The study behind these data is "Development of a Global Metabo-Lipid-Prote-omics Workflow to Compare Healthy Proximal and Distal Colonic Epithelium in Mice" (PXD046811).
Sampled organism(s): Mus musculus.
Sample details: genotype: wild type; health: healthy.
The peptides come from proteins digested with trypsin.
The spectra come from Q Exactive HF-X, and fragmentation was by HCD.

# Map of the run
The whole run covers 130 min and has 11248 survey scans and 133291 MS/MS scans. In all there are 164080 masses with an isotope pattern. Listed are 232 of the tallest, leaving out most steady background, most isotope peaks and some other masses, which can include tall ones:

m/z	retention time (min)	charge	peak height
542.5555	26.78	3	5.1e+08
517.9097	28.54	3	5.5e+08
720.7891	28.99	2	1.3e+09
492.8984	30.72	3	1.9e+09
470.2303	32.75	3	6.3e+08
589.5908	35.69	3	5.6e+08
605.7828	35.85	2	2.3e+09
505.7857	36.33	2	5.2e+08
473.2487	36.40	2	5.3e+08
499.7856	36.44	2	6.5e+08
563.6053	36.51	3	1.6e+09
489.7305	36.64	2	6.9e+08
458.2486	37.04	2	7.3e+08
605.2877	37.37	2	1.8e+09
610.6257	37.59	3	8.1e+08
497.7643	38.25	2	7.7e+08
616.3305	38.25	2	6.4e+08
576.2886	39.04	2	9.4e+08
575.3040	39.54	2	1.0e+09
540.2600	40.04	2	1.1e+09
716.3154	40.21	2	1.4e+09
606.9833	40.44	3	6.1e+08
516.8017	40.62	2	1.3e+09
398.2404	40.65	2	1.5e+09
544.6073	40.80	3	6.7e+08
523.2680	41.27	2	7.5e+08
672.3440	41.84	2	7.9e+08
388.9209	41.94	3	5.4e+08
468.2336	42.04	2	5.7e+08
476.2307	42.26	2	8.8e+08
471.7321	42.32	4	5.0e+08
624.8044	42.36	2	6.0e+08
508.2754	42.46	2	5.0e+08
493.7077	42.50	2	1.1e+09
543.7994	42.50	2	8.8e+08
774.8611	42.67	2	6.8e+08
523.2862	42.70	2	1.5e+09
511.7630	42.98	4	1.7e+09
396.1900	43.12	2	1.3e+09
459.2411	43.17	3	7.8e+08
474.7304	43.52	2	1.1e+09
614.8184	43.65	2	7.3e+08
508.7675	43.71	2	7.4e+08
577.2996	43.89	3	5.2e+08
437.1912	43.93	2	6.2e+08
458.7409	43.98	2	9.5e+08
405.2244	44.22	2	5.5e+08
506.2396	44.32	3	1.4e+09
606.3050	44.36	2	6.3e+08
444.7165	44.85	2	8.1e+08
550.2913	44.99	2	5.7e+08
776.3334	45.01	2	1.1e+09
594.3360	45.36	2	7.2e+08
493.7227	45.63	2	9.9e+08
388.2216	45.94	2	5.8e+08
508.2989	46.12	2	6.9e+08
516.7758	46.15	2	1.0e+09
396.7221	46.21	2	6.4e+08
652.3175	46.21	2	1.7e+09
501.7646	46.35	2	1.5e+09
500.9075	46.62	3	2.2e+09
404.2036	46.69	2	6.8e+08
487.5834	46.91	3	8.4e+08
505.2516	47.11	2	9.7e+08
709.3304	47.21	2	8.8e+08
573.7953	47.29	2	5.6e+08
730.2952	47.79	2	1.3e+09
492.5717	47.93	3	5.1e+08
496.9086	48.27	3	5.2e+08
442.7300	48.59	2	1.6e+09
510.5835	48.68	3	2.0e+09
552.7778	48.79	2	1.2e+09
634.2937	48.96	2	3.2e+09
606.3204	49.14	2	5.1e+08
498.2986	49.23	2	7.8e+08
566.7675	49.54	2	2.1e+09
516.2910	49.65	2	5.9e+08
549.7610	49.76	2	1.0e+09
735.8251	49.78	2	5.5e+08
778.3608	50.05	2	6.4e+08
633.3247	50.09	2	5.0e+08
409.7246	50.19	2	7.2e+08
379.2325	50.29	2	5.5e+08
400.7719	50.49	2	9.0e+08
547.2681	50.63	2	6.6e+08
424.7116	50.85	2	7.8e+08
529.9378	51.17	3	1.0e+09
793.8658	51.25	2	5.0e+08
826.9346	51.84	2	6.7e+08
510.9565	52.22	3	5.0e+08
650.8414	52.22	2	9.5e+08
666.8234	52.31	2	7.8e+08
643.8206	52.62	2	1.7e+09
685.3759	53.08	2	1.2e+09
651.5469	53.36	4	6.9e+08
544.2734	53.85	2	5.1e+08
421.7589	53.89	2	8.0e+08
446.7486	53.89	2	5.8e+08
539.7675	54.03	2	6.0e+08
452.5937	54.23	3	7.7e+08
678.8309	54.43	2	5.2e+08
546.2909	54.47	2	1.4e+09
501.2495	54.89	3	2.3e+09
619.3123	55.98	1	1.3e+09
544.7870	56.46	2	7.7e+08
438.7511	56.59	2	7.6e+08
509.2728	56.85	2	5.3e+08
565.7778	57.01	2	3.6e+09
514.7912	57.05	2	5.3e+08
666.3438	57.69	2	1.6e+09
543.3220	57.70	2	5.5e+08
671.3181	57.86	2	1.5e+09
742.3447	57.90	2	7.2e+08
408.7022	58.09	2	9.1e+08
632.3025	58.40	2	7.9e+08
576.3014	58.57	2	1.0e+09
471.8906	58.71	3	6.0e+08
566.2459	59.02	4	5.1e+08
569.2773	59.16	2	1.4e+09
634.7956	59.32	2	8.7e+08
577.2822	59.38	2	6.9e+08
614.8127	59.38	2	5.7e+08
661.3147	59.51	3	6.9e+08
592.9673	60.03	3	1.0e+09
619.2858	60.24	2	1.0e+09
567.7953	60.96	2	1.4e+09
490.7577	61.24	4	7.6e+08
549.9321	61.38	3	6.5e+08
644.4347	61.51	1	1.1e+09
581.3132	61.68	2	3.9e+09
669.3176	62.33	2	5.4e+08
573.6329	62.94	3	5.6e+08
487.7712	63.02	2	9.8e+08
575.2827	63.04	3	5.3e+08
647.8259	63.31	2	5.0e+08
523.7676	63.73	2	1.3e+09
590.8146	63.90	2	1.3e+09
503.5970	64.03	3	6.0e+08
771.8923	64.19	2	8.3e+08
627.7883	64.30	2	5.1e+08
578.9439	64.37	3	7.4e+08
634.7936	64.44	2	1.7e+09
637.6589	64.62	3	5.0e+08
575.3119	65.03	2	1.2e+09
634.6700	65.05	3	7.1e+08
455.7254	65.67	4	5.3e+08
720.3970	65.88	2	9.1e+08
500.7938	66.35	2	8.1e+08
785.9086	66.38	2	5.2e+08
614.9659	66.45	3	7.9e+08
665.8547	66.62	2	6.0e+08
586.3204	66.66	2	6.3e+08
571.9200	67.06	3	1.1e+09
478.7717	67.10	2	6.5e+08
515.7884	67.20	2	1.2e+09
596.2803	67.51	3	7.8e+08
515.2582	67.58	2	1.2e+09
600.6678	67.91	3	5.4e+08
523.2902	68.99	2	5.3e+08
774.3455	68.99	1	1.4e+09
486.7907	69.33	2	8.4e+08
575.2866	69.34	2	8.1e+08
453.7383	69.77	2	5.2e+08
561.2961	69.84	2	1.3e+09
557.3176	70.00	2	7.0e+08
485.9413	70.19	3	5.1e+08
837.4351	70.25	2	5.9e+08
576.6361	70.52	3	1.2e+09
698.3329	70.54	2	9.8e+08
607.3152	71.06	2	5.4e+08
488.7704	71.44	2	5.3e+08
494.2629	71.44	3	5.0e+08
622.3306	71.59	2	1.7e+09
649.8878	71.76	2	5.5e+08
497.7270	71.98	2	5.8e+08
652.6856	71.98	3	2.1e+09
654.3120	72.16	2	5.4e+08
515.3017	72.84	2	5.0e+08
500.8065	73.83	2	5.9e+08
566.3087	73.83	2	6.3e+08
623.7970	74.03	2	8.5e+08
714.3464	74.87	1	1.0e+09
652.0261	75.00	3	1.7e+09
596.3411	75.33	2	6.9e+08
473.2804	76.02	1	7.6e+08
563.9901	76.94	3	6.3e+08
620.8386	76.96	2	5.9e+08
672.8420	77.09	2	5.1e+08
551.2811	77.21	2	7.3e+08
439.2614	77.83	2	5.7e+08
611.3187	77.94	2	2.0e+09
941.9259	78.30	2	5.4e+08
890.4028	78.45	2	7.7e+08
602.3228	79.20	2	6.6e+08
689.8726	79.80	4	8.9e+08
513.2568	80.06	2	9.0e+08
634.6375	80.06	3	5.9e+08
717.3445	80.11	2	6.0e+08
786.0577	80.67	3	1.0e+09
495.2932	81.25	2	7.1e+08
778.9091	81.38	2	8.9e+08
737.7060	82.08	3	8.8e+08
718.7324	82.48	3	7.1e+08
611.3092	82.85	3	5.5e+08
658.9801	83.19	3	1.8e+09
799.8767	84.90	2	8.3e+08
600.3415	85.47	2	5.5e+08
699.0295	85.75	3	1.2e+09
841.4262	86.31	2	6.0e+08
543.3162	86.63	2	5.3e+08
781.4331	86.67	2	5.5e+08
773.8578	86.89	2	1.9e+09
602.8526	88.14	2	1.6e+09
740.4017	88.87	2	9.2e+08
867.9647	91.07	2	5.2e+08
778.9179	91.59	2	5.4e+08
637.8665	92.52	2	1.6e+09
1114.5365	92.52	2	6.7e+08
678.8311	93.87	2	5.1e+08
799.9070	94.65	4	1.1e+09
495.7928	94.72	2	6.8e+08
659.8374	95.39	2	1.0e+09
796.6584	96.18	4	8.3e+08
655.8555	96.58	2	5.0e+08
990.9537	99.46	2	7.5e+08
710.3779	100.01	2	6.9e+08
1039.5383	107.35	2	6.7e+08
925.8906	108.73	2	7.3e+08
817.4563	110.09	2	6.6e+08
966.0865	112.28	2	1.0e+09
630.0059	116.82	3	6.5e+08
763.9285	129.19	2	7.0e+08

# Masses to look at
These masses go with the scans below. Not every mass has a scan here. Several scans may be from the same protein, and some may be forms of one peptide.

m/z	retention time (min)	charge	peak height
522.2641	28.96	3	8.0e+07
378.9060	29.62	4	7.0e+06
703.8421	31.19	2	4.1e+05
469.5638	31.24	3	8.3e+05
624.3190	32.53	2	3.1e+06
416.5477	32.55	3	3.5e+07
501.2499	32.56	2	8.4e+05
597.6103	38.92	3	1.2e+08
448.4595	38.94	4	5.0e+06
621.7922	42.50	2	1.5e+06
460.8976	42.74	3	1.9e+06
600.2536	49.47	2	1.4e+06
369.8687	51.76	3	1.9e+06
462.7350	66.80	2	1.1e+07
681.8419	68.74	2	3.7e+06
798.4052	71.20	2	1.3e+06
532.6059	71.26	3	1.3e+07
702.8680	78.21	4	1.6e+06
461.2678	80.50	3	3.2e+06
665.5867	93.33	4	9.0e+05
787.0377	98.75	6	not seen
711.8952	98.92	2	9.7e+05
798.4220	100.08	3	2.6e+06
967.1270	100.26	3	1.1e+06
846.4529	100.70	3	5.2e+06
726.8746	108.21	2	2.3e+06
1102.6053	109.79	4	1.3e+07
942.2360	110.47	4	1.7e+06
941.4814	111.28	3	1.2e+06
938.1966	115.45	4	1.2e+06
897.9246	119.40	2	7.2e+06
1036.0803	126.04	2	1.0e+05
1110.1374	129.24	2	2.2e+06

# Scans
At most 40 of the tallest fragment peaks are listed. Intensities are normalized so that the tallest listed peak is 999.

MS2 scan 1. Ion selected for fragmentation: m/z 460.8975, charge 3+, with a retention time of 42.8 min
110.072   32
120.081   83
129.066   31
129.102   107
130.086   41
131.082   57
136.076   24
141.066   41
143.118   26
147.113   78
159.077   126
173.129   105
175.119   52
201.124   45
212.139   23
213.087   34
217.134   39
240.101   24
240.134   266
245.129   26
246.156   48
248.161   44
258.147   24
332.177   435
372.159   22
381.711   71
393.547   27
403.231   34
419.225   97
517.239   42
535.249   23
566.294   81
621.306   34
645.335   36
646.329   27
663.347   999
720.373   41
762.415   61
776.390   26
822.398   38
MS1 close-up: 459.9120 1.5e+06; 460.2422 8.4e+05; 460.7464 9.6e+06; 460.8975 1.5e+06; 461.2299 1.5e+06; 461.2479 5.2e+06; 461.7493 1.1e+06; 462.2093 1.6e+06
Labelled peaks:
175.119 → y_1+ +R
776.390 → y_6+
159.077 → b_2+ +TG
141.066 → b_2-H2O+
131.082 → a_2+
120.081 → Imm-F
Suggested sequence: TGGFEIQEESKR 70%; else QQDDSVERYLK 10%; else another sequence or form 20%
Protein: Protein mono-ADP-ribosyltransferase PARP9 (Parp9, Q8CAS9), if the peptide is right

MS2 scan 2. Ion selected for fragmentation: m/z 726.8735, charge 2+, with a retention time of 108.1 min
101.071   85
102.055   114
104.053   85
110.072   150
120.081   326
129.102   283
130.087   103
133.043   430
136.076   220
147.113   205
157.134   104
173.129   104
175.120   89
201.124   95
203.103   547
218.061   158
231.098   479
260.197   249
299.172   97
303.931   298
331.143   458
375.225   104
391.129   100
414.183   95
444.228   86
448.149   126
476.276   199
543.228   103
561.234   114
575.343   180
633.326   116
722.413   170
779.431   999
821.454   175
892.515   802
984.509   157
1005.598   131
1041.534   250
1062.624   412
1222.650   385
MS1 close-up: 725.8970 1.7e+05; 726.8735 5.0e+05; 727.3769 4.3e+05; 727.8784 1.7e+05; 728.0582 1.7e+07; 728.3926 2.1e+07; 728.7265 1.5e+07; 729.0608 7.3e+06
Labelled peaks:
147.113 → y_1+ +K
260.197 → y_2+ +L
375.225 → y_3+ +D
476.276 → y_4+ +T
575.343 → y_5+ +V
722.413 → y_6+ +F
779.431 → y_7+ +G
892.515 → y_8+ +L
1005.598 → y_9+ +L
1062.624 → y_10+ +G
1222.650 → y_11+ +C(+57.02)
231.098 → b_2+ +TE
391.129 → b_3+ +C(+57.02)
448.149 → b_4+ +G
561.234 → b_5+ +L
129.102 → y_1-H2O+
130.087 → y_1-NH3+
543.228 → b_5-H2O+
203.103 → a_2+
173.129 → int VT-CO
201.124 → int VT
218.061 → int C(+57.02)G
331.143 → int C(+57.02)GL
444.228 → int C(+57.02)GLL
102.055 → Imm-E
120.081 → Imm-F
133.043 → Imm-C(cam)
Suggested sequence: TEC(+57.02)GLLGFVTDLK 99%
Protein: Plasma membrane calcium-transporting ATPase 4 (Atp2b4, Q6Q477)

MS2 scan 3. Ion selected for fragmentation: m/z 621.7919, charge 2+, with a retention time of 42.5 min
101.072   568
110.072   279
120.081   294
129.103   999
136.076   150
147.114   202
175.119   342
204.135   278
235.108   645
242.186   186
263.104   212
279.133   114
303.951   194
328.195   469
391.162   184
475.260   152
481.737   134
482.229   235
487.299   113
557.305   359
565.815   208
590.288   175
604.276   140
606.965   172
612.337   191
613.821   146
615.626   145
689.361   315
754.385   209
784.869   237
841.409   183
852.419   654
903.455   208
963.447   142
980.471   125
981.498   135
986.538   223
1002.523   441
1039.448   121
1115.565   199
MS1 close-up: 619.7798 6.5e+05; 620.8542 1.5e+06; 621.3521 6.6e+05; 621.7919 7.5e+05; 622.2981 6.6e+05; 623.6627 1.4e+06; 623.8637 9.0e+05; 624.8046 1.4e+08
Labelled peaks:
147.114 → y_1+ +K
204.135 → y_2+ +G
475.260 → y_4+ +RD
590.288 → y_5+ +D
689.361 → y_6+ +V
852.419 → y_7+ +Y
980.471 → y_8+ +Q
263.104 → b_2+ +DF
391.162 → b_3+ +Q
1039.448 → b_8+
129.103 → y_1-H2O+
963.447 → y_8-NH3+
481.737 → y_8-H2O++
482.229 → y_8-NH3++
235.108 → a_2+
101.072 → Imm-Q
120.081 → Imm-F
136.076 → Imm-Y
Suggested sequence: DFQYVDRDGK 99%
Protein: Epsin-1 (Epn1, Q80VP1)

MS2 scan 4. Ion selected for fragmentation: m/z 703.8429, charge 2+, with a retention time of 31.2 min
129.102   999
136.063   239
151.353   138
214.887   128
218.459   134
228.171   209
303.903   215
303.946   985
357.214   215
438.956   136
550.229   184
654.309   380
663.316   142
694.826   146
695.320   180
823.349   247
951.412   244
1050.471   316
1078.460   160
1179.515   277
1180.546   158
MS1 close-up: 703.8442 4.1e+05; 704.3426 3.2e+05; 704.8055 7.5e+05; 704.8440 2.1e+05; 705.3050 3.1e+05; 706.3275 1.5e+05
Labelled peaks:
550.229 → y_4+
663.316 → y_5+ +I
823.349 → y_6+ +C(+57.02)
951.412 → y_7+ +Q
1050.471 → y_8+ +V
1179.515 → y_9+ +E
654.309 → y_10++ +K
228.171 → b_2+ +VK
357.214 → b_3+ +E
129.102 → y_1-H2O+
Suggested sequence: VKEVQC(+57.02)INC(+57.02)EK 99%
Protein: RING finger and CHY zinc finger domain-containing protein 1 (Rchy1, Q9CR50)

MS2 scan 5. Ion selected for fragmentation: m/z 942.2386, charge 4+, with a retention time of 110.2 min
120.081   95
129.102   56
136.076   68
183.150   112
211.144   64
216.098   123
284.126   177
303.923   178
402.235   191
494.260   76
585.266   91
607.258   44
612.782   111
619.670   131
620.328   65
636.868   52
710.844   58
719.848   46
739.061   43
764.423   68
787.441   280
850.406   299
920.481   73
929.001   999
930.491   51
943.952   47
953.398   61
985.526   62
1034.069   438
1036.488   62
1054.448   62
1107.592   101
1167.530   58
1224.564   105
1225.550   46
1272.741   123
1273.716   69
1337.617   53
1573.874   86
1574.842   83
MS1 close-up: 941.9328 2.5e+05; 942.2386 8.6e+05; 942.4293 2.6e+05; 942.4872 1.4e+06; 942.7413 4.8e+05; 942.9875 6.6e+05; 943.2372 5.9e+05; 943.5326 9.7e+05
Labelled peaks:
402.235 → y_4+
764.423 → y_7+ +YAK
1272.741 → y_12+
636.868 → y_12++
1573.874 → y_15+ +PGF
787.441 → y_15++
929.001 → y_18++ +PGE
619.670 → y_18+++
1034.069 → y_20++ +PI
1107.592 → y_21++ +F
216.098 → b_2+ +SQ
953.398 → b_8+
1054.448 → b_9+ +T
1167.530 → b_10+ +L
1224.564 → b_11+ +G
612.782 → b_11++
719.848 → b_13++ +IT
850.406 → b_15++ +NF
129.102 → y_1-H2O+
920.481 → y_18-NH3++
710.844 → b_13-H2O++
183.150 → int PI-CO
211.144 → int PI
284.126 → int PGE
494.260 → int PIPGE
585.266 → int PGEPGF
120.081 → Imm-F
136.076 → Imm-Y
Suggested sequence: SQGEKEMYTLGITNFPIPGEPGFPLNAIYAKPASK 90%
Protein: Actin-related protein 2/3 complex subunit 3 (Arpc3, Q9JM76)

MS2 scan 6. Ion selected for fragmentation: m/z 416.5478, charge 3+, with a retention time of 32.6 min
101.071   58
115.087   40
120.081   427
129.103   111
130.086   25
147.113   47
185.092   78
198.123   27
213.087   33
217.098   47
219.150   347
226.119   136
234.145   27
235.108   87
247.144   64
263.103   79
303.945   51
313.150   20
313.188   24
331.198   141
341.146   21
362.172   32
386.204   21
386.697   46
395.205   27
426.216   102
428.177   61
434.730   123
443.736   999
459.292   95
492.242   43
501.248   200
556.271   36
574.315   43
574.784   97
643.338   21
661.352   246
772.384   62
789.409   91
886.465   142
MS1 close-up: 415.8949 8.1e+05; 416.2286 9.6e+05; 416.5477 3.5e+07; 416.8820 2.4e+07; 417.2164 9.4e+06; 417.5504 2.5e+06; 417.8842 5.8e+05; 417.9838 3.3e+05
Labelled peaks:
147.113 → y_1+ +K
234.145 → y_2+ +S
331.198 → y_3+ +P
459.292 → y_4+ +K
574.315 → y_5+ +D
661.352 → y_6+ +S
789.409 → y_7+ +Q
395.205 → y_7++
886.465 → y_8+ +P
443.736 → y_8++
501.248 → y_9++ +D
574.784 → y_10++ +F
247.144 → b_2+ +VF
362.172 → b_3+ +D
129.103 → y_1-H2O+
130.086 → y_1-NH3+
313.188 → y_3-H2O+
643.338 → y_6-H2O+
772.384 → y_7-NH3+
386.204 → y_7-H2O++
386.697 → y_7-NH3++
434.730 → y_8-H2O++
492.242 → y_9-H2O++
219.150 → a_2+
185.092 → int PS
198.123 → int PQ-CO
213.087 → int DP
226.119 → int PQ
235.108 → int FD-CO
263.103 → int FD
313.150 → int PQS
341.146 → int DPQ
428.177 → int DPQS
556.271 → int PQSDK
101.071 → Imm-Q
120.081 → Imm-F
Suggested sequence: VFDPQSDKPSK 99%
Protein: Actin-related protein 2/3 complex subunit 3 (Arpc3, Q9JM76)

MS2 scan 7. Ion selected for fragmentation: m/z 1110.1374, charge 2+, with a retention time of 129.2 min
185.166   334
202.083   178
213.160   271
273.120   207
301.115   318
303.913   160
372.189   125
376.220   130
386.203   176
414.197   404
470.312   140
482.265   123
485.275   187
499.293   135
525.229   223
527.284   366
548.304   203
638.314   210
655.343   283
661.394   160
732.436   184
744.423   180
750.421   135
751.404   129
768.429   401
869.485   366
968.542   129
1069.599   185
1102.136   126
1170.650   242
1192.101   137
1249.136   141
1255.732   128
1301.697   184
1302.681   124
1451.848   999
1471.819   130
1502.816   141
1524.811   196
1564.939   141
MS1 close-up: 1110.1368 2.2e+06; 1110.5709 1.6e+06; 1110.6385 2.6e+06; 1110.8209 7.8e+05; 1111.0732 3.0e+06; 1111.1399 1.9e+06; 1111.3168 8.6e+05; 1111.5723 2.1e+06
Labelled peaks:
744.423 → y_7+
1255.732 → y_12+
1451.848 → y_14+ +PV
1564.939 → y_15+ +L
301.115 → b_3+ +N(+0.98)GQ
414.197 → b_4+ +L
527.284 → b_5+ +I
655.343 → b_6+ +Q
768.429 → b_7+ +L
638.314 → b_6-NH3+
750.421 → b_7-H2O+
751.404 → b_7-NH3+
273.120 → a_3+
386.203 → a_4+
499.293 → a_5+
185.166 → int IV-CO
213.160 → int IV
Suggested sequence: N(+0.98)GQLIQLPVAEIVVGDIAQIK 85%; else another sequence or form 15%
Protein: Plasma membrane calcium-transporting ATPase 4 (Atp2b4, Q6Q477)

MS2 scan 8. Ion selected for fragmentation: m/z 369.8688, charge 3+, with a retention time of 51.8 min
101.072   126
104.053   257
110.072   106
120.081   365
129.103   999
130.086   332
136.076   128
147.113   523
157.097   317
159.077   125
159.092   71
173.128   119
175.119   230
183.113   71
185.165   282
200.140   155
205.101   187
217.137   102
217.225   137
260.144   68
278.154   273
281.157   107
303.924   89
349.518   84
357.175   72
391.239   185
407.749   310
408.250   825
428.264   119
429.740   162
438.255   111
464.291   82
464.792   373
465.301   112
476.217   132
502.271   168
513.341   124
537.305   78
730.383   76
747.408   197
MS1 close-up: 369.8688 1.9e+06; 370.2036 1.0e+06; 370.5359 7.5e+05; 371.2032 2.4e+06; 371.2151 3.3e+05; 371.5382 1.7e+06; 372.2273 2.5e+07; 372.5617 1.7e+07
Labelled peaks:
147.113 → y_1+ +K
278.154 → y_2+ +M
391.239 → y_3+ +I
747.408 → y_6+ +DIQ
438.255 → y_7++ +K
476.217 → b_4+
129.103 → y_1-H2O+
130.086 → y_1-NH3+
260.144 → y_2-H2O+
502.271 → y_4-NH3+
730.383 → y_6-NH3+
429.740 → y_7-NH3++
205.101 → a_2+
357.175 → int DIQ
101.072 → Imm-Q
104.053 → Imm-M
Suggested sequence: TMKDIQIMK 99%
Protein: Serine protease inhibitor Kazal-type 4 (Spink4, O35679)

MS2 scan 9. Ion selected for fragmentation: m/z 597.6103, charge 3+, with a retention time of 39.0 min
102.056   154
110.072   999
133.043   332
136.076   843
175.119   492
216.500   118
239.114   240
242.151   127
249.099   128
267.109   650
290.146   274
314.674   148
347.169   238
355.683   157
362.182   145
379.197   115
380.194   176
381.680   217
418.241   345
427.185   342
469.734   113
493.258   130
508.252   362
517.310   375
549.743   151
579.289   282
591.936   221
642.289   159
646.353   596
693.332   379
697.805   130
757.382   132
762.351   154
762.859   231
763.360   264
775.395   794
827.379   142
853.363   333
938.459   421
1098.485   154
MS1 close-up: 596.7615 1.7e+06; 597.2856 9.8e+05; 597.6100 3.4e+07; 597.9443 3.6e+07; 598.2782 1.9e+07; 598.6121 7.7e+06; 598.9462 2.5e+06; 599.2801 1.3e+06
Labelled peaks:
175.119 → y_1+ +R
290.146 → y_2+ +D
418.241 → y_3+ +K
517.310 → y_4+ +V
646.353 → y_5+ +E
775.395 → y_6+ +E
938.459 → y_7+ +Y
469.734 → y_7++
1098.485 → y_8+ +C(+57.02)
549.743 → y_8++
642.289 → y_10++ +AN
762.859 → y_12++ +LQ
827.379 → y_13++ +E
267.109 → b_2+ +HE
380.194 → b_3+ +L
508.252 → b_4+ +Q
579.289 → b_5+ +A
693.332 → b_6+ +N
347.169 → b_6++
853.363 → b_7+ +C(+57.02)
427.185 → b_7++
314.674 → y_5-H2O++
757.382 → y_6-H2O+
379.197 → y_6-H2O++
697.805 → y_11-NH3++
249.099 → b_2-H2O+
362.182 → b_3-H2O+
239.114 → a_2+
591.936 → p-NH3+++
242.151 → int LQ
102.056 → Imm-E
110.072 → Imm-H
133.043 → Imm-C(cam)
136.076 → Imm-Y
763.360 → y_12++ isotope
Suggested sequence: HELQANC(+57.02)YEEVKDR 99%
Protein: Cofilin-1 (Cfl1, P18760)

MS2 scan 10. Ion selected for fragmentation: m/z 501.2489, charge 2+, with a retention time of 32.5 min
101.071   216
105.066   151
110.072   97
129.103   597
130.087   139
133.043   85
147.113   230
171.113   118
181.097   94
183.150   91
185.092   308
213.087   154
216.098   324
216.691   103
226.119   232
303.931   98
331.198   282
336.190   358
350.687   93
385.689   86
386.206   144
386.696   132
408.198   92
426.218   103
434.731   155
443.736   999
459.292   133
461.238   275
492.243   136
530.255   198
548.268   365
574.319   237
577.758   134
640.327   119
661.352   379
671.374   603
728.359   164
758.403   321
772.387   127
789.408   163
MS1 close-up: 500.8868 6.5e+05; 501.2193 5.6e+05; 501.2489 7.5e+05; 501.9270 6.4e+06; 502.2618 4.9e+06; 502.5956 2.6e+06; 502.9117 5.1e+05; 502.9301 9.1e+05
Relative to scan 6, this peptide measures about 246.14 Da lighter. The two peak together, so the shorter may have broken off the longer in the ion source. Shared peaks include scan 6's y_1+, y_3+, y_4+, y_5+, y_6+, y_7+ and y_8++.
Labelled peaks:
147.113 → y_1+ +K
331.198 → y_3+ +PS
459.292 → y_4+ +K
574.319 → y_5+ +D
661.352 → y_6+ +S
789.408 → y_7+ +Q
443.736 → y_8++ +P
213.087 → b_2+ +DP
129.103 → y_1-H2O+
130.087 → y_1-NH3+
772.387 → y_7-NH3+
386.206 → y_7-H2O++
386.696 → y_7-NH3++
434.731 → y_8-H2O++
185.092 → a_2+
492.243 → p-H2O++
216.098 → int QS
226.119 → int PQ
101.071 → Imm-Q
Suggested sequence: DPQSDKPSK 99%
Protein: Actin-related protein 2/3 complex subunit 3 (Arpc3, Q9JM76)

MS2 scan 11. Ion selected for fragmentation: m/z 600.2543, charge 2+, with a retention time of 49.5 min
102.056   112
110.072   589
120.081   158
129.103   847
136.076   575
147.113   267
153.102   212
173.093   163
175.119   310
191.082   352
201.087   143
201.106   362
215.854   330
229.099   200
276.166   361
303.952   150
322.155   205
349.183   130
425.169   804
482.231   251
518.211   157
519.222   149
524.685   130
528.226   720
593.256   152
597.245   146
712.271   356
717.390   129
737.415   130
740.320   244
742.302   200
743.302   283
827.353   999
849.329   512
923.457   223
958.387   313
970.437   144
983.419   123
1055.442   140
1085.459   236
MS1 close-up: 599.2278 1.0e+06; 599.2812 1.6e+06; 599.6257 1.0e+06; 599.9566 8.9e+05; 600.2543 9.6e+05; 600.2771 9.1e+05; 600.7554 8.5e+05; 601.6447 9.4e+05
Labelled peaks:
175.119 → y_1+ +R
349.183 → y_3+ +SS
593.256 → y_5+ +ED
740.320 → y_6+ +F
827.353 → y_7+ +S
958.387 → y_8+ +M
1055.442 → y_9+ +P
528.226 → y_9++
519.222 → y_9-H2O++
102.056 → Imm-E
120.081 → Imm-F
Suggested sequence: GSPMSFEDSSR 99%
Protein: Ubiquitin-protein ligase E3C (Ube3c, Q80U95)

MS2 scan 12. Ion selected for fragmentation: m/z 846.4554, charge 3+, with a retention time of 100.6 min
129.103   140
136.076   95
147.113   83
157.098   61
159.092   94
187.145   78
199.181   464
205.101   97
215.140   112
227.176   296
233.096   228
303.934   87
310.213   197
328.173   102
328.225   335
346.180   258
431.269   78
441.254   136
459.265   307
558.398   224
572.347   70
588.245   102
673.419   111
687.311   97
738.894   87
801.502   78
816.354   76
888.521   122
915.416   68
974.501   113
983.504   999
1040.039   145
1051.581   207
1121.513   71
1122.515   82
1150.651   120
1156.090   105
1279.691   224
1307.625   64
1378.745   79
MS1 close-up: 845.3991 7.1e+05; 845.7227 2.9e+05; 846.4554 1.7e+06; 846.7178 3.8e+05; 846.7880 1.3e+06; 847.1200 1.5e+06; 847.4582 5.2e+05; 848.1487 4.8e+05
Labelled peaks: no assignments
Suggested sequence: unknown

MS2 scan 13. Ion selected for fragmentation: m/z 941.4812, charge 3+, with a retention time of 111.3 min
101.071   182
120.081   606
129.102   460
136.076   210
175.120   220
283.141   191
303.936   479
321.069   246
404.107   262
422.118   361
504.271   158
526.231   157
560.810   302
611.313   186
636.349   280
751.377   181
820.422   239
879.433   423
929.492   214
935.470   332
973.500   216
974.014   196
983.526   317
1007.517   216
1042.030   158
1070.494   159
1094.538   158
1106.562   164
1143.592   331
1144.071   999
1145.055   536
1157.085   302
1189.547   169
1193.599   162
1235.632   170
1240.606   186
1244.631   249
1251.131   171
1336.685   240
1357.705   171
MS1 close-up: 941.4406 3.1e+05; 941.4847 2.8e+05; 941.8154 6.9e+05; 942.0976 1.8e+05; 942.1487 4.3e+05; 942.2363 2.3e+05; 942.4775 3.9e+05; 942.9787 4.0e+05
Labelled peaks:
175.120 → y_1+ +R
636.349 → y_5+
751.377 → y_6+ +D
879.433 → y_7+ +Q
1007.517 → y_8+ +K
504.271 → y_8++
560.810 → y_9++ +L
1235.632 → y_10+ +D
1336.685 → y_11+ +T
820.422 → y_14++ +GFV
1042.030 → y_18++
1106.562 → y_19++ +E
1157.085 → y_20++ +T
611.313 → b_6+
1070.494 → b_10+
1240.606 → b_12+ +LG
935.470 → p-H2O+++
101.071 → Imm-Q
120.081 → Imm-F
136.076 → Imm-Y
Suggested sequence: (-17.03)-QVGNKTEC(+57.02)GLLGFVTDLKQDYQAVR 99%
Protein: Plasma membrane calcium-transporting ATPase 4 (Atp2b4, Q6Q477)

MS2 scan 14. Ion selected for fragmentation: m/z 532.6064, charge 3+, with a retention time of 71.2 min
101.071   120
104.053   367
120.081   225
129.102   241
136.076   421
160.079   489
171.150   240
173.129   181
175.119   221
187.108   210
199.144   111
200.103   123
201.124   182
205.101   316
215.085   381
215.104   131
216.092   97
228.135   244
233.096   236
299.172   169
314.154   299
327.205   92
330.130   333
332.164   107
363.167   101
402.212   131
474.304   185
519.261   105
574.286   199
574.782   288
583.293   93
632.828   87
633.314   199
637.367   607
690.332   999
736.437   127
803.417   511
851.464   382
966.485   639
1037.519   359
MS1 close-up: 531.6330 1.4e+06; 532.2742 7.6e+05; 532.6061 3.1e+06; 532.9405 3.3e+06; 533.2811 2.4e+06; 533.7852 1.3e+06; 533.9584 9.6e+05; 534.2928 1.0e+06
Labelled peaks:
175.119 → y_1+ +R
633.314 → y_5+
690.332 → y_6+ +G
803.417 → y_7+ +I
402.212 → y_7++
966.485 → y_8+ +Y
1037.519 → y_9+ +A
519.261 → y_9++
583.293 → y_10++ +Q
632.828 → y_11++ +V
233.096 → b_2+ +MT
332.164 → b_3+ +V
574.286 → y_10-H2O++
574.782 → y_10-NH3++
215.085 → b_2-H2O+
314.154 → b_3-H2O+
205.101 → a_2+
171.150 → int VV-CO
173.129 → int TV-CO
199.144 → int VV
200.103 → int QA
201.124 → int TV
228.135 → int VQ
299.172 → int VQA
327.205 → int VVQ
363.167 → int QAY
101.071 → Imm-Q
104.053 → Imm-M
136.076 → Imm-Y
Suggested sequence: MTVVQAYIGGTHYR 99%
Protein: Plasma membrane calcium-transporting ATPase 4 (Atp2b4, Q6Q477)
Probably co-isolated: VDDVYSVLR, 2+, precursor 533.28. Ions: b_2+ 215.104, b_3+ 330.130, y_4+ 474.304, y_5+ 637.367, y_6+ 736.437, y_7+ 851.464

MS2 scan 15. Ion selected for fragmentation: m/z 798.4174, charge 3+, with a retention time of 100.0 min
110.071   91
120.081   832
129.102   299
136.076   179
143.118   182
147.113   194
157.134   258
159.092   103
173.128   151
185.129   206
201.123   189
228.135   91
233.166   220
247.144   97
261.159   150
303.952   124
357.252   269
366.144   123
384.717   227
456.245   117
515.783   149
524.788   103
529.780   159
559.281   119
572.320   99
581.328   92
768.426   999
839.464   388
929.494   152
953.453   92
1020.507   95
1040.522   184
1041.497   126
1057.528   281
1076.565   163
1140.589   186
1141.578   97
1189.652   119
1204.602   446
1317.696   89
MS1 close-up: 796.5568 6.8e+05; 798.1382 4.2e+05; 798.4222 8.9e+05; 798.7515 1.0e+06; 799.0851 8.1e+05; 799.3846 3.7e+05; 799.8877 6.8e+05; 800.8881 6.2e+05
Labelled peaks:
147.113 → y_1+ +K
357.252 → y_3+ +PL
768.426 → y_7+
384.717 → y_7++
839.464 → y_8+ +A
1057.528 → y_9+ +W(+31.99)
1204.602 → y_10+ +F
1317.696 → y_11+ +I
929.494 → b_8+
1076.565 → b_9+ +F
1189.652 → b_10+ +I
129.102 → y_1-H2O+
456.245 → b_4-NH3+
228.135 → b_4-H2O++
529.780 → b_9-H2O++
233.166 → int FI-CO
247.144 → int VF
261.159 → int FI
366.144 → int FW(+31.99)
120.081 → Imm-F
159.092 → Imm-W
Suggested sequence: ESKKEDLVFIFW(+31.99)APENAPLK 40%; else another sequence or form 60%
Protein: Cofilin-1 (Cfl1, P18760), if the peptide is right

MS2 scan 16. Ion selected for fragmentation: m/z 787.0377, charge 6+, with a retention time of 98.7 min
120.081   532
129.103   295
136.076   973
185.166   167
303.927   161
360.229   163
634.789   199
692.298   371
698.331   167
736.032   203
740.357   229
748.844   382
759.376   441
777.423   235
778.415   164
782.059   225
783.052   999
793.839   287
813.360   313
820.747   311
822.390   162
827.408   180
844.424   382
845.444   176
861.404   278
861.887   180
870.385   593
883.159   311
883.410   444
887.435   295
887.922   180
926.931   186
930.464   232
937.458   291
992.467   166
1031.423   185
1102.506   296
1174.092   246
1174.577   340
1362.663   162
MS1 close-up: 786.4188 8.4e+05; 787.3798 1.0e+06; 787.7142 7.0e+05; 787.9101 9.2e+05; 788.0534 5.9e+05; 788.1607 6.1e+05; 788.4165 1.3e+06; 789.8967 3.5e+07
Labelled peaks: no assignments
Suggested sequence: not identified

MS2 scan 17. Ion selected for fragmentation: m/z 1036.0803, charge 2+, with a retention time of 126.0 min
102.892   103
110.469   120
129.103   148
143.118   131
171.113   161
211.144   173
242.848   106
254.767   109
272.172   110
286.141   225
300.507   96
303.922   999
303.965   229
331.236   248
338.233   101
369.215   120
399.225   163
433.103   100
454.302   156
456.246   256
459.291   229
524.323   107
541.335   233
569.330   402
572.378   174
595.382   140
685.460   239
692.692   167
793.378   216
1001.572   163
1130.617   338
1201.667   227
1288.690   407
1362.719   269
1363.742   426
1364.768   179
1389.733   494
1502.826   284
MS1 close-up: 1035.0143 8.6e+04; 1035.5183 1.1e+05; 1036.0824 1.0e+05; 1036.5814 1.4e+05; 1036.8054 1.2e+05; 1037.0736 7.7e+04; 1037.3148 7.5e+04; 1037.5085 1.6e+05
Labelled peaks:
331.236 → y_3+ +LAK
459.291 → y_4+ +Q
572.378 → y_5+ +L
685.460 → y_6+ +L
1001.572 → y_9+ +C(+57.02)GV
1130.617 → y_10+ +E
1201.667 → y_11+ +A
1288.690 → y_12+ +S
1389.733 → y_13+ +T
1502.826 → y_14+ +L
171.113 → b_2+ +AV
399.225 → b_4+ +LD
456.246 → b_5+ +G
569.330 → b_6+ +L
129.103 → y_1-H2O+
143.118 → a_2+
541.335 → a_6+
286.141 → int LDG
454.302 → int VLLQ
Suggested sequence: AVLDGLLTSAEC(+57.02)GVLLQLAK 98%
Protein: Prolyl 3-hydroxylase 3 (P3h3, Q8CG70)

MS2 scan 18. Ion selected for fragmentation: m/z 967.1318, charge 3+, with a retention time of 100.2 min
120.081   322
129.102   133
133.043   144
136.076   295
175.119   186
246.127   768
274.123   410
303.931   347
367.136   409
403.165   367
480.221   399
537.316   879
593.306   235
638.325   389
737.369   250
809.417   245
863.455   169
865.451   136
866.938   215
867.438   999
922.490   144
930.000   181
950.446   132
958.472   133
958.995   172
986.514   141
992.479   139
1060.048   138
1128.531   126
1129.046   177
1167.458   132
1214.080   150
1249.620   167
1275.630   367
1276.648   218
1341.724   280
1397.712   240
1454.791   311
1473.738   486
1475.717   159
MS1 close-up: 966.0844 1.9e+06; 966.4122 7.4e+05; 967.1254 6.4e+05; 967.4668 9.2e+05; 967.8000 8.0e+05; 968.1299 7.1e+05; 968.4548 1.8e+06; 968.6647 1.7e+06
Labelled peaks:
175.119 → y_1+ +R
863.455 → y_8+
1275.630 → y_11+ +PWE
638.325 → y_11++
1473.738 → y_13+ +PT
737.369 → y_13++
1128.531 → y_19++
274.123 → b_2+ +C(+57.02)L
403.165 → b_3+ +E
133.043 → a_1+
246.127 → a_2+
120.081 → Imm-F
136.076 → Imm-Y
Suggested sequence: C(+57.02)LEAGINFMVYQPTPWEASSDSIKR 90%
Protein: Large ribosomal subunit protein uL18m (Mrpl18, Q9CQL5)
Probably co-isolated: DNHLLGTFDLTGIPPAPR, 2+, precursor 967.51. Ions: b_3+ 367.136, b_4+ 480.221, y_5+ 537.316, b_5+ 593.306, b_13+ 1397.712, y_14+ 1454.791

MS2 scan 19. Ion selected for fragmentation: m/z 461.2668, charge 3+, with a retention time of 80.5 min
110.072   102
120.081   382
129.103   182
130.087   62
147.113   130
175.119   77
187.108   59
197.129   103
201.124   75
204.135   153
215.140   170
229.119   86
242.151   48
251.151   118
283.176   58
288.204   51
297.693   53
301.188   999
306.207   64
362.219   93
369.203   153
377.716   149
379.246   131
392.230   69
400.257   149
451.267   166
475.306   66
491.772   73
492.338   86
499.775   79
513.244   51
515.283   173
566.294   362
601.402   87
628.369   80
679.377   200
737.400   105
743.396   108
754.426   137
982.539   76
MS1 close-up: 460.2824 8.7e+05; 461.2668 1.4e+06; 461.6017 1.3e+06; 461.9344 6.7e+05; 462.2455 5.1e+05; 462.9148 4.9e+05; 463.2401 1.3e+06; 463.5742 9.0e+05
Labelled peaks:
147.113 → y_1+ +K
204.135 → y_2+ +G
301.188 → y_3+ +P
400.257 → y_4+ +V
515.283 → y_5+ +D
628.369 → y_6+ +I
743.396 → y_7+ +D
379.246 → b_3+ +KIH
754.426 → b_6+ +LFD
377.716 → b_6++
982.539 → b_8+ +ID
491.772 → b_8++
129.103 → y_1-H2O+
130.087 → y_1-NH3+
187.108 → y_2-NH3+
283.176 → y_3-H2O+
362.219 → b_3-NH3+
475.306 → b_4-NH3+
737.400 → b_6-NH3+
369.203 → b_6-NH3++
197.129 → int VP
201.124 → int DI-CO
229.119 → int DI
251.151 → int IH
513.244 → int HLFD
110.072 → Imm-H
120.081 → Imm-F
Suggested sequence: KIHLFDIDVPGK 99%
Protein: Omega-amidase NIT2 (Nit2, Q9JHW2)

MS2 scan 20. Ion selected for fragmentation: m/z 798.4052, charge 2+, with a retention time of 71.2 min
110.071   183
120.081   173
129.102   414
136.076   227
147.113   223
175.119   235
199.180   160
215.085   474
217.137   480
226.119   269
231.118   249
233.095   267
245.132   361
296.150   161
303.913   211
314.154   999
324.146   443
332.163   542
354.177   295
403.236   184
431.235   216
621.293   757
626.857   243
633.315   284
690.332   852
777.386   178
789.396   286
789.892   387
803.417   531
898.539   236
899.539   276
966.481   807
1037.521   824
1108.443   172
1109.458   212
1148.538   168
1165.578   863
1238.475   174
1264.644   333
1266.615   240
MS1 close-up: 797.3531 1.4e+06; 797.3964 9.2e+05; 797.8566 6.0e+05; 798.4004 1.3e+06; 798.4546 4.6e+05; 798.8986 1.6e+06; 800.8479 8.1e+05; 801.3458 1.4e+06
The same neutral mass as scan 14, at another charge and at about the same time. Recurring here: that scan's b_2+, b_3+, y_1+, y_5+, y_6+, y_7+, y_8+ and y_9+.
Labelled peaks:
175.119 → y_1+ +R
633.315 → y_5+
690.332 → y_6+ +G
803.417 → y_7+ +I
966.481 → y_8+ +Y
1037.521 → y_9+ +A
1165.578 → y_10+ +Q
1264.644 → y_11+ +V
233.095 → b_2+ +MT
332.163 → b_3+ +V
431.235 → b_4+ +V
1148.538 → y_10-NH3+
215.085 → b_2-H2O+
314.154 → b_3-H2O+
403.236 → a_4+
789.396 → p-H2O++
789.892 → p-NH3++
110.071 → Imm-H
136.076 → Imm-Y
Suggested sequence: MTVVQAYIGGTHYR 99%
Protein: Plasma membrane calcium-transporting ATPase 4 (Atp2b4, Q6Q477)

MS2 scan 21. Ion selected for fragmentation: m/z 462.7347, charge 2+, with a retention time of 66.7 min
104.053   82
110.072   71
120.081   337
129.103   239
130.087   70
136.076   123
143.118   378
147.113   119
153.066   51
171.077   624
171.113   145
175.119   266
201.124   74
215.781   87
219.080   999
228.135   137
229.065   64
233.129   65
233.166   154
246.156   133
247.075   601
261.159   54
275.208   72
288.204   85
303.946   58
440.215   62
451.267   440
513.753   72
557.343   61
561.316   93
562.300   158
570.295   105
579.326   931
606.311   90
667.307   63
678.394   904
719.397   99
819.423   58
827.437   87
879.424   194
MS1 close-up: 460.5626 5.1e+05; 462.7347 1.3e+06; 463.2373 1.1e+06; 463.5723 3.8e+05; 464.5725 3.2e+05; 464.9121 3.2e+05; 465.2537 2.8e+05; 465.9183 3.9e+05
Labelled peaks:
175.119 → y_1+ +R
288.204 → y_2+ +L
451.267 → y_3+ +Y
579.326 → y_4+ +Q
678.394 → y_5+ +V
247.075 → b_2+ +DM
561.316 → y_4-H2O+
562.300 → y_4-NH3+
229.065 → b_2-H2O+
219.080 → a_2+
228.135 → int VQ
104.053 → Imm-M
136.076 → Imm-Y
Suggested sequence: DMVQYLR 99%
Protein: Isoamyl acetate-hydrolyzing esterase 1 homolog (Iah1, Q9DB29)

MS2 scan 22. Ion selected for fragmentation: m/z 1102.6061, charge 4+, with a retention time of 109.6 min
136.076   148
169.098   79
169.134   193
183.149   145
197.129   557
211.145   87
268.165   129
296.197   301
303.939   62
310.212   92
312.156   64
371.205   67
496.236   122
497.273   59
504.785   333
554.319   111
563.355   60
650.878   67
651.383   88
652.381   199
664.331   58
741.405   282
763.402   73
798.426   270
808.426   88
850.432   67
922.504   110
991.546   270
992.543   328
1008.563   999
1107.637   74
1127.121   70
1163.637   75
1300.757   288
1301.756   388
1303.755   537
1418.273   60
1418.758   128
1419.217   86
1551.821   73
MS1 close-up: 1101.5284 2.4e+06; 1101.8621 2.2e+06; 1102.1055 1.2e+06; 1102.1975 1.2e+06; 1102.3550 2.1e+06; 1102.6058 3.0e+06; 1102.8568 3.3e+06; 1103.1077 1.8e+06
Labelled peaks: no assignments
Suggested sequence: not identified

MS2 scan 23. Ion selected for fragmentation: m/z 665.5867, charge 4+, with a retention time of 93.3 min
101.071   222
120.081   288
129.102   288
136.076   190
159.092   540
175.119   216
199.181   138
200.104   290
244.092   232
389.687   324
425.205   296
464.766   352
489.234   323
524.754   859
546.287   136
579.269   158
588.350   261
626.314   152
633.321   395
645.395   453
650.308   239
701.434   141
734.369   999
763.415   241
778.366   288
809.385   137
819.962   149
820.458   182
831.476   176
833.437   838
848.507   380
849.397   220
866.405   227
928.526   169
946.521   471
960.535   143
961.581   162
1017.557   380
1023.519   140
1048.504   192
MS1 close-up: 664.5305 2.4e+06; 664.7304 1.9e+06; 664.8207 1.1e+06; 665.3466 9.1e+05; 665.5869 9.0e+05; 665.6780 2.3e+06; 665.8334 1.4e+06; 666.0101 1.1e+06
Labelled peaks:
645.395 → y_6+
831.476 → y_7+ +W
928.526 → y_8+ +P
464.766 → y_8++
866.405 → b_16++
129.102 → y_1-H2O+
101.071 → Imm-Q
136.076 → Imm-Y
159.092 → Imm-W
Suggested sequence: DDKASYVAWGHSTVVDPWGQVLTK 60%; else another sequence or form 40%
Protein: Omega-amidase NIT2 (Nit2, Q9JHW2), if the peptide is right
Probably co-isolated: LAGQIFLGGSIVR, 2+, precursor 665.90. Ions: y_1+ 175.119, y_6+ 588.350, y_7+ 701.434, y_8+ 848.507, y_9+ 961.581

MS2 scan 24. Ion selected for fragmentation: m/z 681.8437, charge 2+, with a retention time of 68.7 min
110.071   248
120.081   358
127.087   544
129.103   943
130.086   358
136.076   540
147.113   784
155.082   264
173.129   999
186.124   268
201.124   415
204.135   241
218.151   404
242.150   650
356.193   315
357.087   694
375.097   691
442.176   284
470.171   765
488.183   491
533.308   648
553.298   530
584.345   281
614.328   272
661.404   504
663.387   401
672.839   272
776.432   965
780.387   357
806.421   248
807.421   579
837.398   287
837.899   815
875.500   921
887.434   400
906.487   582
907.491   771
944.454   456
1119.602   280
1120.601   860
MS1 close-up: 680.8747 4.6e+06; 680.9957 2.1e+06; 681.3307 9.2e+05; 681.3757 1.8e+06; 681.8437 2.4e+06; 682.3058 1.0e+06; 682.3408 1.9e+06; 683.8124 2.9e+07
Labelled peaks:
147.113 → y_1+ +K
218.151 → y_2+ +A
533.308 → y_5+ +PFA
661.404 → y_6+ +K
776.432 → y_7+ +D
875.500 → y_8+ +V
375.097 → b_4+
488.183 → b_5+ +L
129.103 → y_1-H2O+
130.086 → y_1-NH3+
201.124 → y_2-NH3+
357.087 → b_4-H2O+
470.171 → b_5-H2O+
672.839 → p-H2O++
120.081 → Imm-F
Suggested sequence: C(+39.99)GSSLVDKPFAAK 70%; else another sequence or form 30%
Protein: Four and a half LIM domains protein 2 (Fhl2, O70433), if the peptide is right

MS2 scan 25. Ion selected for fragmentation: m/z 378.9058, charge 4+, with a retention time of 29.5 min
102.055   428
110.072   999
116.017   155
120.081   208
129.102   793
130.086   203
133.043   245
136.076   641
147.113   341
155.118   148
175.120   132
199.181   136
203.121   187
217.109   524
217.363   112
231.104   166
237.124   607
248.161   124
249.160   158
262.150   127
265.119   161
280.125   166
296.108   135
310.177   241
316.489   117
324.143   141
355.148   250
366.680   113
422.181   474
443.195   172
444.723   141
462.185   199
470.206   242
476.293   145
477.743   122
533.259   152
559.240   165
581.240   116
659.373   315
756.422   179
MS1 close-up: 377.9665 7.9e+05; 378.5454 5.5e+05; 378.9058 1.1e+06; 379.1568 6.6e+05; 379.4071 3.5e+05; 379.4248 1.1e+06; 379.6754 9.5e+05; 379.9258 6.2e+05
Labelled peaks:
175.120 → y_1+ +R
262.150 → y_2+ +S
422.181 → y_3+ +C(+57.02)
559.240 → y_4+ +H
280.125 → y_4++
462.185 → y_7++ +GC(+57.02)F
324.143 → b_2+ +HW
231.104 → b_3++ +H
443.195 → b_3-H2O+
102.055 → Imm-E
110.072 → Imm-H
120.081 → Imm-F
133.043 → Imm-C(cam)
Suggested sequence: HWHEGC(+57.02)FHC(+57.02)SR 99%
Protein: Four and a half LIM domains protein 2 (Fhl2, O70433)

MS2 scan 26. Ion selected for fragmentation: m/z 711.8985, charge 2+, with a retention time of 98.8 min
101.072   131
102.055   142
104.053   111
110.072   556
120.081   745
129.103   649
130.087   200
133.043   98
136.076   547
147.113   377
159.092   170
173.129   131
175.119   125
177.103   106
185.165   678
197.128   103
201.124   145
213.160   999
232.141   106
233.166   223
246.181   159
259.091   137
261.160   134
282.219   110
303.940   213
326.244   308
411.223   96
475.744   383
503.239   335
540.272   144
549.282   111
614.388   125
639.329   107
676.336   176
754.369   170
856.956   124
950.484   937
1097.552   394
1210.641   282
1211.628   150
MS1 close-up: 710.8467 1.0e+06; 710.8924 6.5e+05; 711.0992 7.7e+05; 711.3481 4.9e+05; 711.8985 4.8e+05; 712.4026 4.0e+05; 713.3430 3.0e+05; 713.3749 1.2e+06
Labelled peaks:
147.113 → y_1+ +K
411.223 → y_3+ +TY
540.272 → y_4+ +E
639.329 → y_5+ +V
754.369 → y_6+ +D
950.484 → y_8+ +PV
475.744 → y_8++
1097.552 → y_9+ +F
549.282 → y_9++
1210.641 → y_10+ +I
213.160 → b_2+ +IV
326.244 → b_3+ +I
129.103 → y_1-H2O+
130.087 → y_1-NH3+
185.165 → a_2+
197.128 → int PV
233.166 → int IF-CO
261.160 → int IF
102.055 → Imm-E
120.081 → Imm-F
136.076 → Imm-Y
Suggested sequence: IVIFPVDVETYK 99%
Protein: Protein mono-ADP-ribosyltransferase PARP9 (Parp9, Q8CAS9)

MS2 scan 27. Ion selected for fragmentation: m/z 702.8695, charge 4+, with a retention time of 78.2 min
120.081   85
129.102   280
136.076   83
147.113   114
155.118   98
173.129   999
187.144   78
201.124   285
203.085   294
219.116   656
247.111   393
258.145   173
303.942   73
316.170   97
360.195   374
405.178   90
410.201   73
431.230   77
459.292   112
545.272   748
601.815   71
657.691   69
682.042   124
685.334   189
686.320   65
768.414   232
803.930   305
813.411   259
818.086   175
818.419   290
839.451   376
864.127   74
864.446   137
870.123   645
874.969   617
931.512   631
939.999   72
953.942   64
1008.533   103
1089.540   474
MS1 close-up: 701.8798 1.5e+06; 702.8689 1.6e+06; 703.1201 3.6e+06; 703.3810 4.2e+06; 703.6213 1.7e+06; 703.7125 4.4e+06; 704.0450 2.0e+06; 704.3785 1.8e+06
Labelled peaks:
147.113 → y_1+ +K
939.999 → y_16++
1008.533 → y_17++ +H
818.086 → y_21+++
870.123 → y_23+++ +GV
201.124 → b_2+ +SL
258.145 → b_3+ +G
129.102 → y_1-H2O+
173.129 → a_2+
120.081 → Imm-F
818.419 → y_21+++ isotope
Suggested sequence: SLGVSTTFHSLPNLNHELNKTELEK 90%
Protein: Lysophospholipase-like protein 1 (Lyplal1, E9QLB2)

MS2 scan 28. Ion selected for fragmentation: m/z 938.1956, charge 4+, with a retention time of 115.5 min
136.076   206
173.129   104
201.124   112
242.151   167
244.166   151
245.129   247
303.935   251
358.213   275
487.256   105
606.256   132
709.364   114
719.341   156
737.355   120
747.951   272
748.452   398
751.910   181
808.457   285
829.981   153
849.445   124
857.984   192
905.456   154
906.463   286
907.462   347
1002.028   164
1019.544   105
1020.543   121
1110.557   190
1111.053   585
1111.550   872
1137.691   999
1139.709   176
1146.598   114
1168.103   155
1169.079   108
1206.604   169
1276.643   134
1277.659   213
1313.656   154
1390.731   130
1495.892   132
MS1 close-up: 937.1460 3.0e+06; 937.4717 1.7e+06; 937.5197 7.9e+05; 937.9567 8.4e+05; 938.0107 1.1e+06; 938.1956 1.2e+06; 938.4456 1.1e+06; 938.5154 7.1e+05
Labelled peaks:
1146.598 → y_10+
751.910 → y_14++
808.457 → y_15++ +L
857.984 → y_16++ +V
1002.028 → y_18++ +C(+57.02)Q
1111.053 → y_20++ +SM
201.124 → b_2+ +IS
173.129 → a_2+
1111.550 → y_20++ isotope
Suggested sequence: ISMDC(+57.02)PEHLESIDSMC(+57.02)QVLSGLVDEEVKTGIQK via the M+2 peak 55%; else ISMDC(+57.02)PEHLESIDSMC(+57.02)Q(+0.98)VLSGLVDEEVKTGIQK via the M+1 peak 5%; else another sequence or form 40%
Protein: Lysophospholipase-like protein 1 (Lyplal1, E9QLB2), if the peptide is right

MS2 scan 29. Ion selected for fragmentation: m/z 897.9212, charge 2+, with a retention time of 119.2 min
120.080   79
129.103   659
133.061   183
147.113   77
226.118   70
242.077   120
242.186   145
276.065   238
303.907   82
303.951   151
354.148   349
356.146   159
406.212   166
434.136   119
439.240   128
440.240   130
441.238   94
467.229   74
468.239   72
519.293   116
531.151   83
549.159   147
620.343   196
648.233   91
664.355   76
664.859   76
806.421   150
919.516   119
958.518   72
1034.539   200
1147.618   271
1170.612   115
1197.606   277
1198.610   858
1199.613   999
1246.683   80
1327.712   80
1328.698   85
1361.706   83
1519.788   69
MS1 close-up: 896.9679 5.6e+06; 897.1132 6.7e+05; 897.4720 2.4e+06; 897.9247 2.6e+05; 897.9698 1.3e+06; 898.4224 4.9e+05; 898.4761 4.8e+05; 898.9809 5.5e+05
Labelled peaks:
147.113 → y_1+ +K
406.212 → y_3+ +MQ
519.293 → y_4+ +L
620.343 → y_5+ +T
806.421 → y_6+ +W
919.516 → y_7+ +L
1034.539 → y_8+ +D
1147.618 → y_9+ +L
1246.683 → y_10+ +V
1361.706 → y_11+ +D
1519.788 → y_13+ +GT
276.065 → b_2+ +DC(+57.02)
434.136 → b_4+ +GT
549.159 → b_5+ +D
648.233 → b_6+ +V
129.103 → y_1-H2O+
531.151 → b_5-H2O+
Suggested sequence: DC(+57.02)GTDVLDLWTLMQK 99%
Protein: Isoamyl acetate-hydrolyzing esterase 1 homolog (Iah1, Q9DB29)

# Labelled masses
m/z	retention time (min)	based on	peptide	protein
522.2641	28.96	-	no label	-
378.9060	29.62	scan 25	HWHEGC(+57.02)FHC(+57.02)SR	Fhl2
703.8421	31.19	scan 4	VKEVQC(+57.02)INC(+57.02)EK	Rchy1
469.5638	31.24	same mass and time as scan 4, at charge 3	VKEVQC(+57.02)INC(+57.02)EK	Rchy1
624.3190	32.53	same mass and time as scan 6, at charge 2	VFDPQSDKPSK	Arpc3
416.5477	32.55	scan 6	VFDPQSDKPSK	Arpc3
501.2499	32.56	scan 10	DPQSDKPSK	Arpc3
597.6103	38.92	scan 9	HELQANC(+57.02)YEEVKDR	Cfl1
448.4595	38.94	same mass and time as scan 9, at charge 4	HELQANC(+57.02)YEEVKDR	Cfl1
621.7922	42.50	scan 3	DFQYVDRDGK	Epn1
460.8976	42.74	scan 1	TGGFEIQEESKR (uncertain)	Parp9, if the peptide is right
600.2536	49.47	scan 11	GSPMSFEDSSR	Ube3c
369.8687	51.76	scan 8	TMKDIQIMK	Spink4
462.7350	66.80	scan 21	DMVQYLR	Iah1
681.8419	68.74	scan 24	C(+39.99)GSSLVDKPFAAK (uncertain)	Fhl2, if the peptide is right
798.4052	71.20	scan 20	MTVVQAYIGGTHYR	Atp2b4
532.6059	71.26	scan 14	MTVVQAYIGGTHYR	Atp2b4
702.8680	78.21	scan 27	SLGVSTTFHSLPNLNHELNKTELEK	Lyplal1
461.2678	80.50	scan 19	KIHLFDIDVPGK	Nit2
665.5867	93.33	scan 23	DDKASYVAWGHSTVVDPWGQVLTK (uncertain)	Nit2, if the peptide is right
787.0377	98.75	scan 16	no label	-
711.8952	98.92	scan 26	IVIFPVDVETYK	Parp9
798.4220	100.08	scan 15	ESKKEDLVFIFW(+31.99)APENAPLK (only a guess)	Cfl1, if the peptide is right
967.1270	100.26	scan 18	C(+57.02)LEAGINFMVYQPTPWEASSDSIKR	Mrpl18
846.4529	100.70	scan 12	no label	-
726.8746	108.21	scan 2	TEC(+57.02)GLLGFVTDLK	Atp2b4
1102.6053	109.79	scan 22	no label	-
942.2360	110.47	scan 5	SQGEKEMYTLGITNFPIPGEPGFPLNAIYAKPASK	Arpc3
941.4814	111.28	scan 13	(-17.03)-QVGNKTEC(+57.02)GLLGFVTDLKQDYQAVR	Atp2b4
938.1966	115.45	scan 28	ISMDC(+57.02)PEHLESIDSMC(+57.02)QVLSGLVDEEVKTGIQK via the M+2 peak (uncertain)	Lyplal1, if the peptide is right
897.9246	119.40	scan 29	DC(+57.02)GTDVLDLWTLMQK	Iah1
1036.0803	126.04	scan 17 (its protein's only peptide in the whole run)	AVLDGLLTSAEC(+57.02)GVLLQLAK	P3h3 (rests on one peptide)
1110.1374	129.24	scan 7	N(+0.98)GQLIQLPVAEIVVGDIAQIK	Atp2b4

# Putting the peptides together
- Scans 2, 7, 13, 14 and 20: 4 peptides of Plasma membrane calcium-transporting ATPase 4 (Atp2b4, Q6Q477). These scans cover residues 195-215, 476-489 and 531-555 of its 1205 residues.
- Scans 5, 6 and 10: 3 peptides of Actin-related protein 2/3 complex subunit 3 (Arpc3, Q9JM76). These scans cover residues 89-123 and 148-158 of its 178 residues.
- Scans 21 and 29: 2 peptides of Isoamyl acetate-hydrolyzing esterase 1 homolog (Iah1, Q9DB29). These scans cover residues 113-119 and 172-186 of its 249 residues.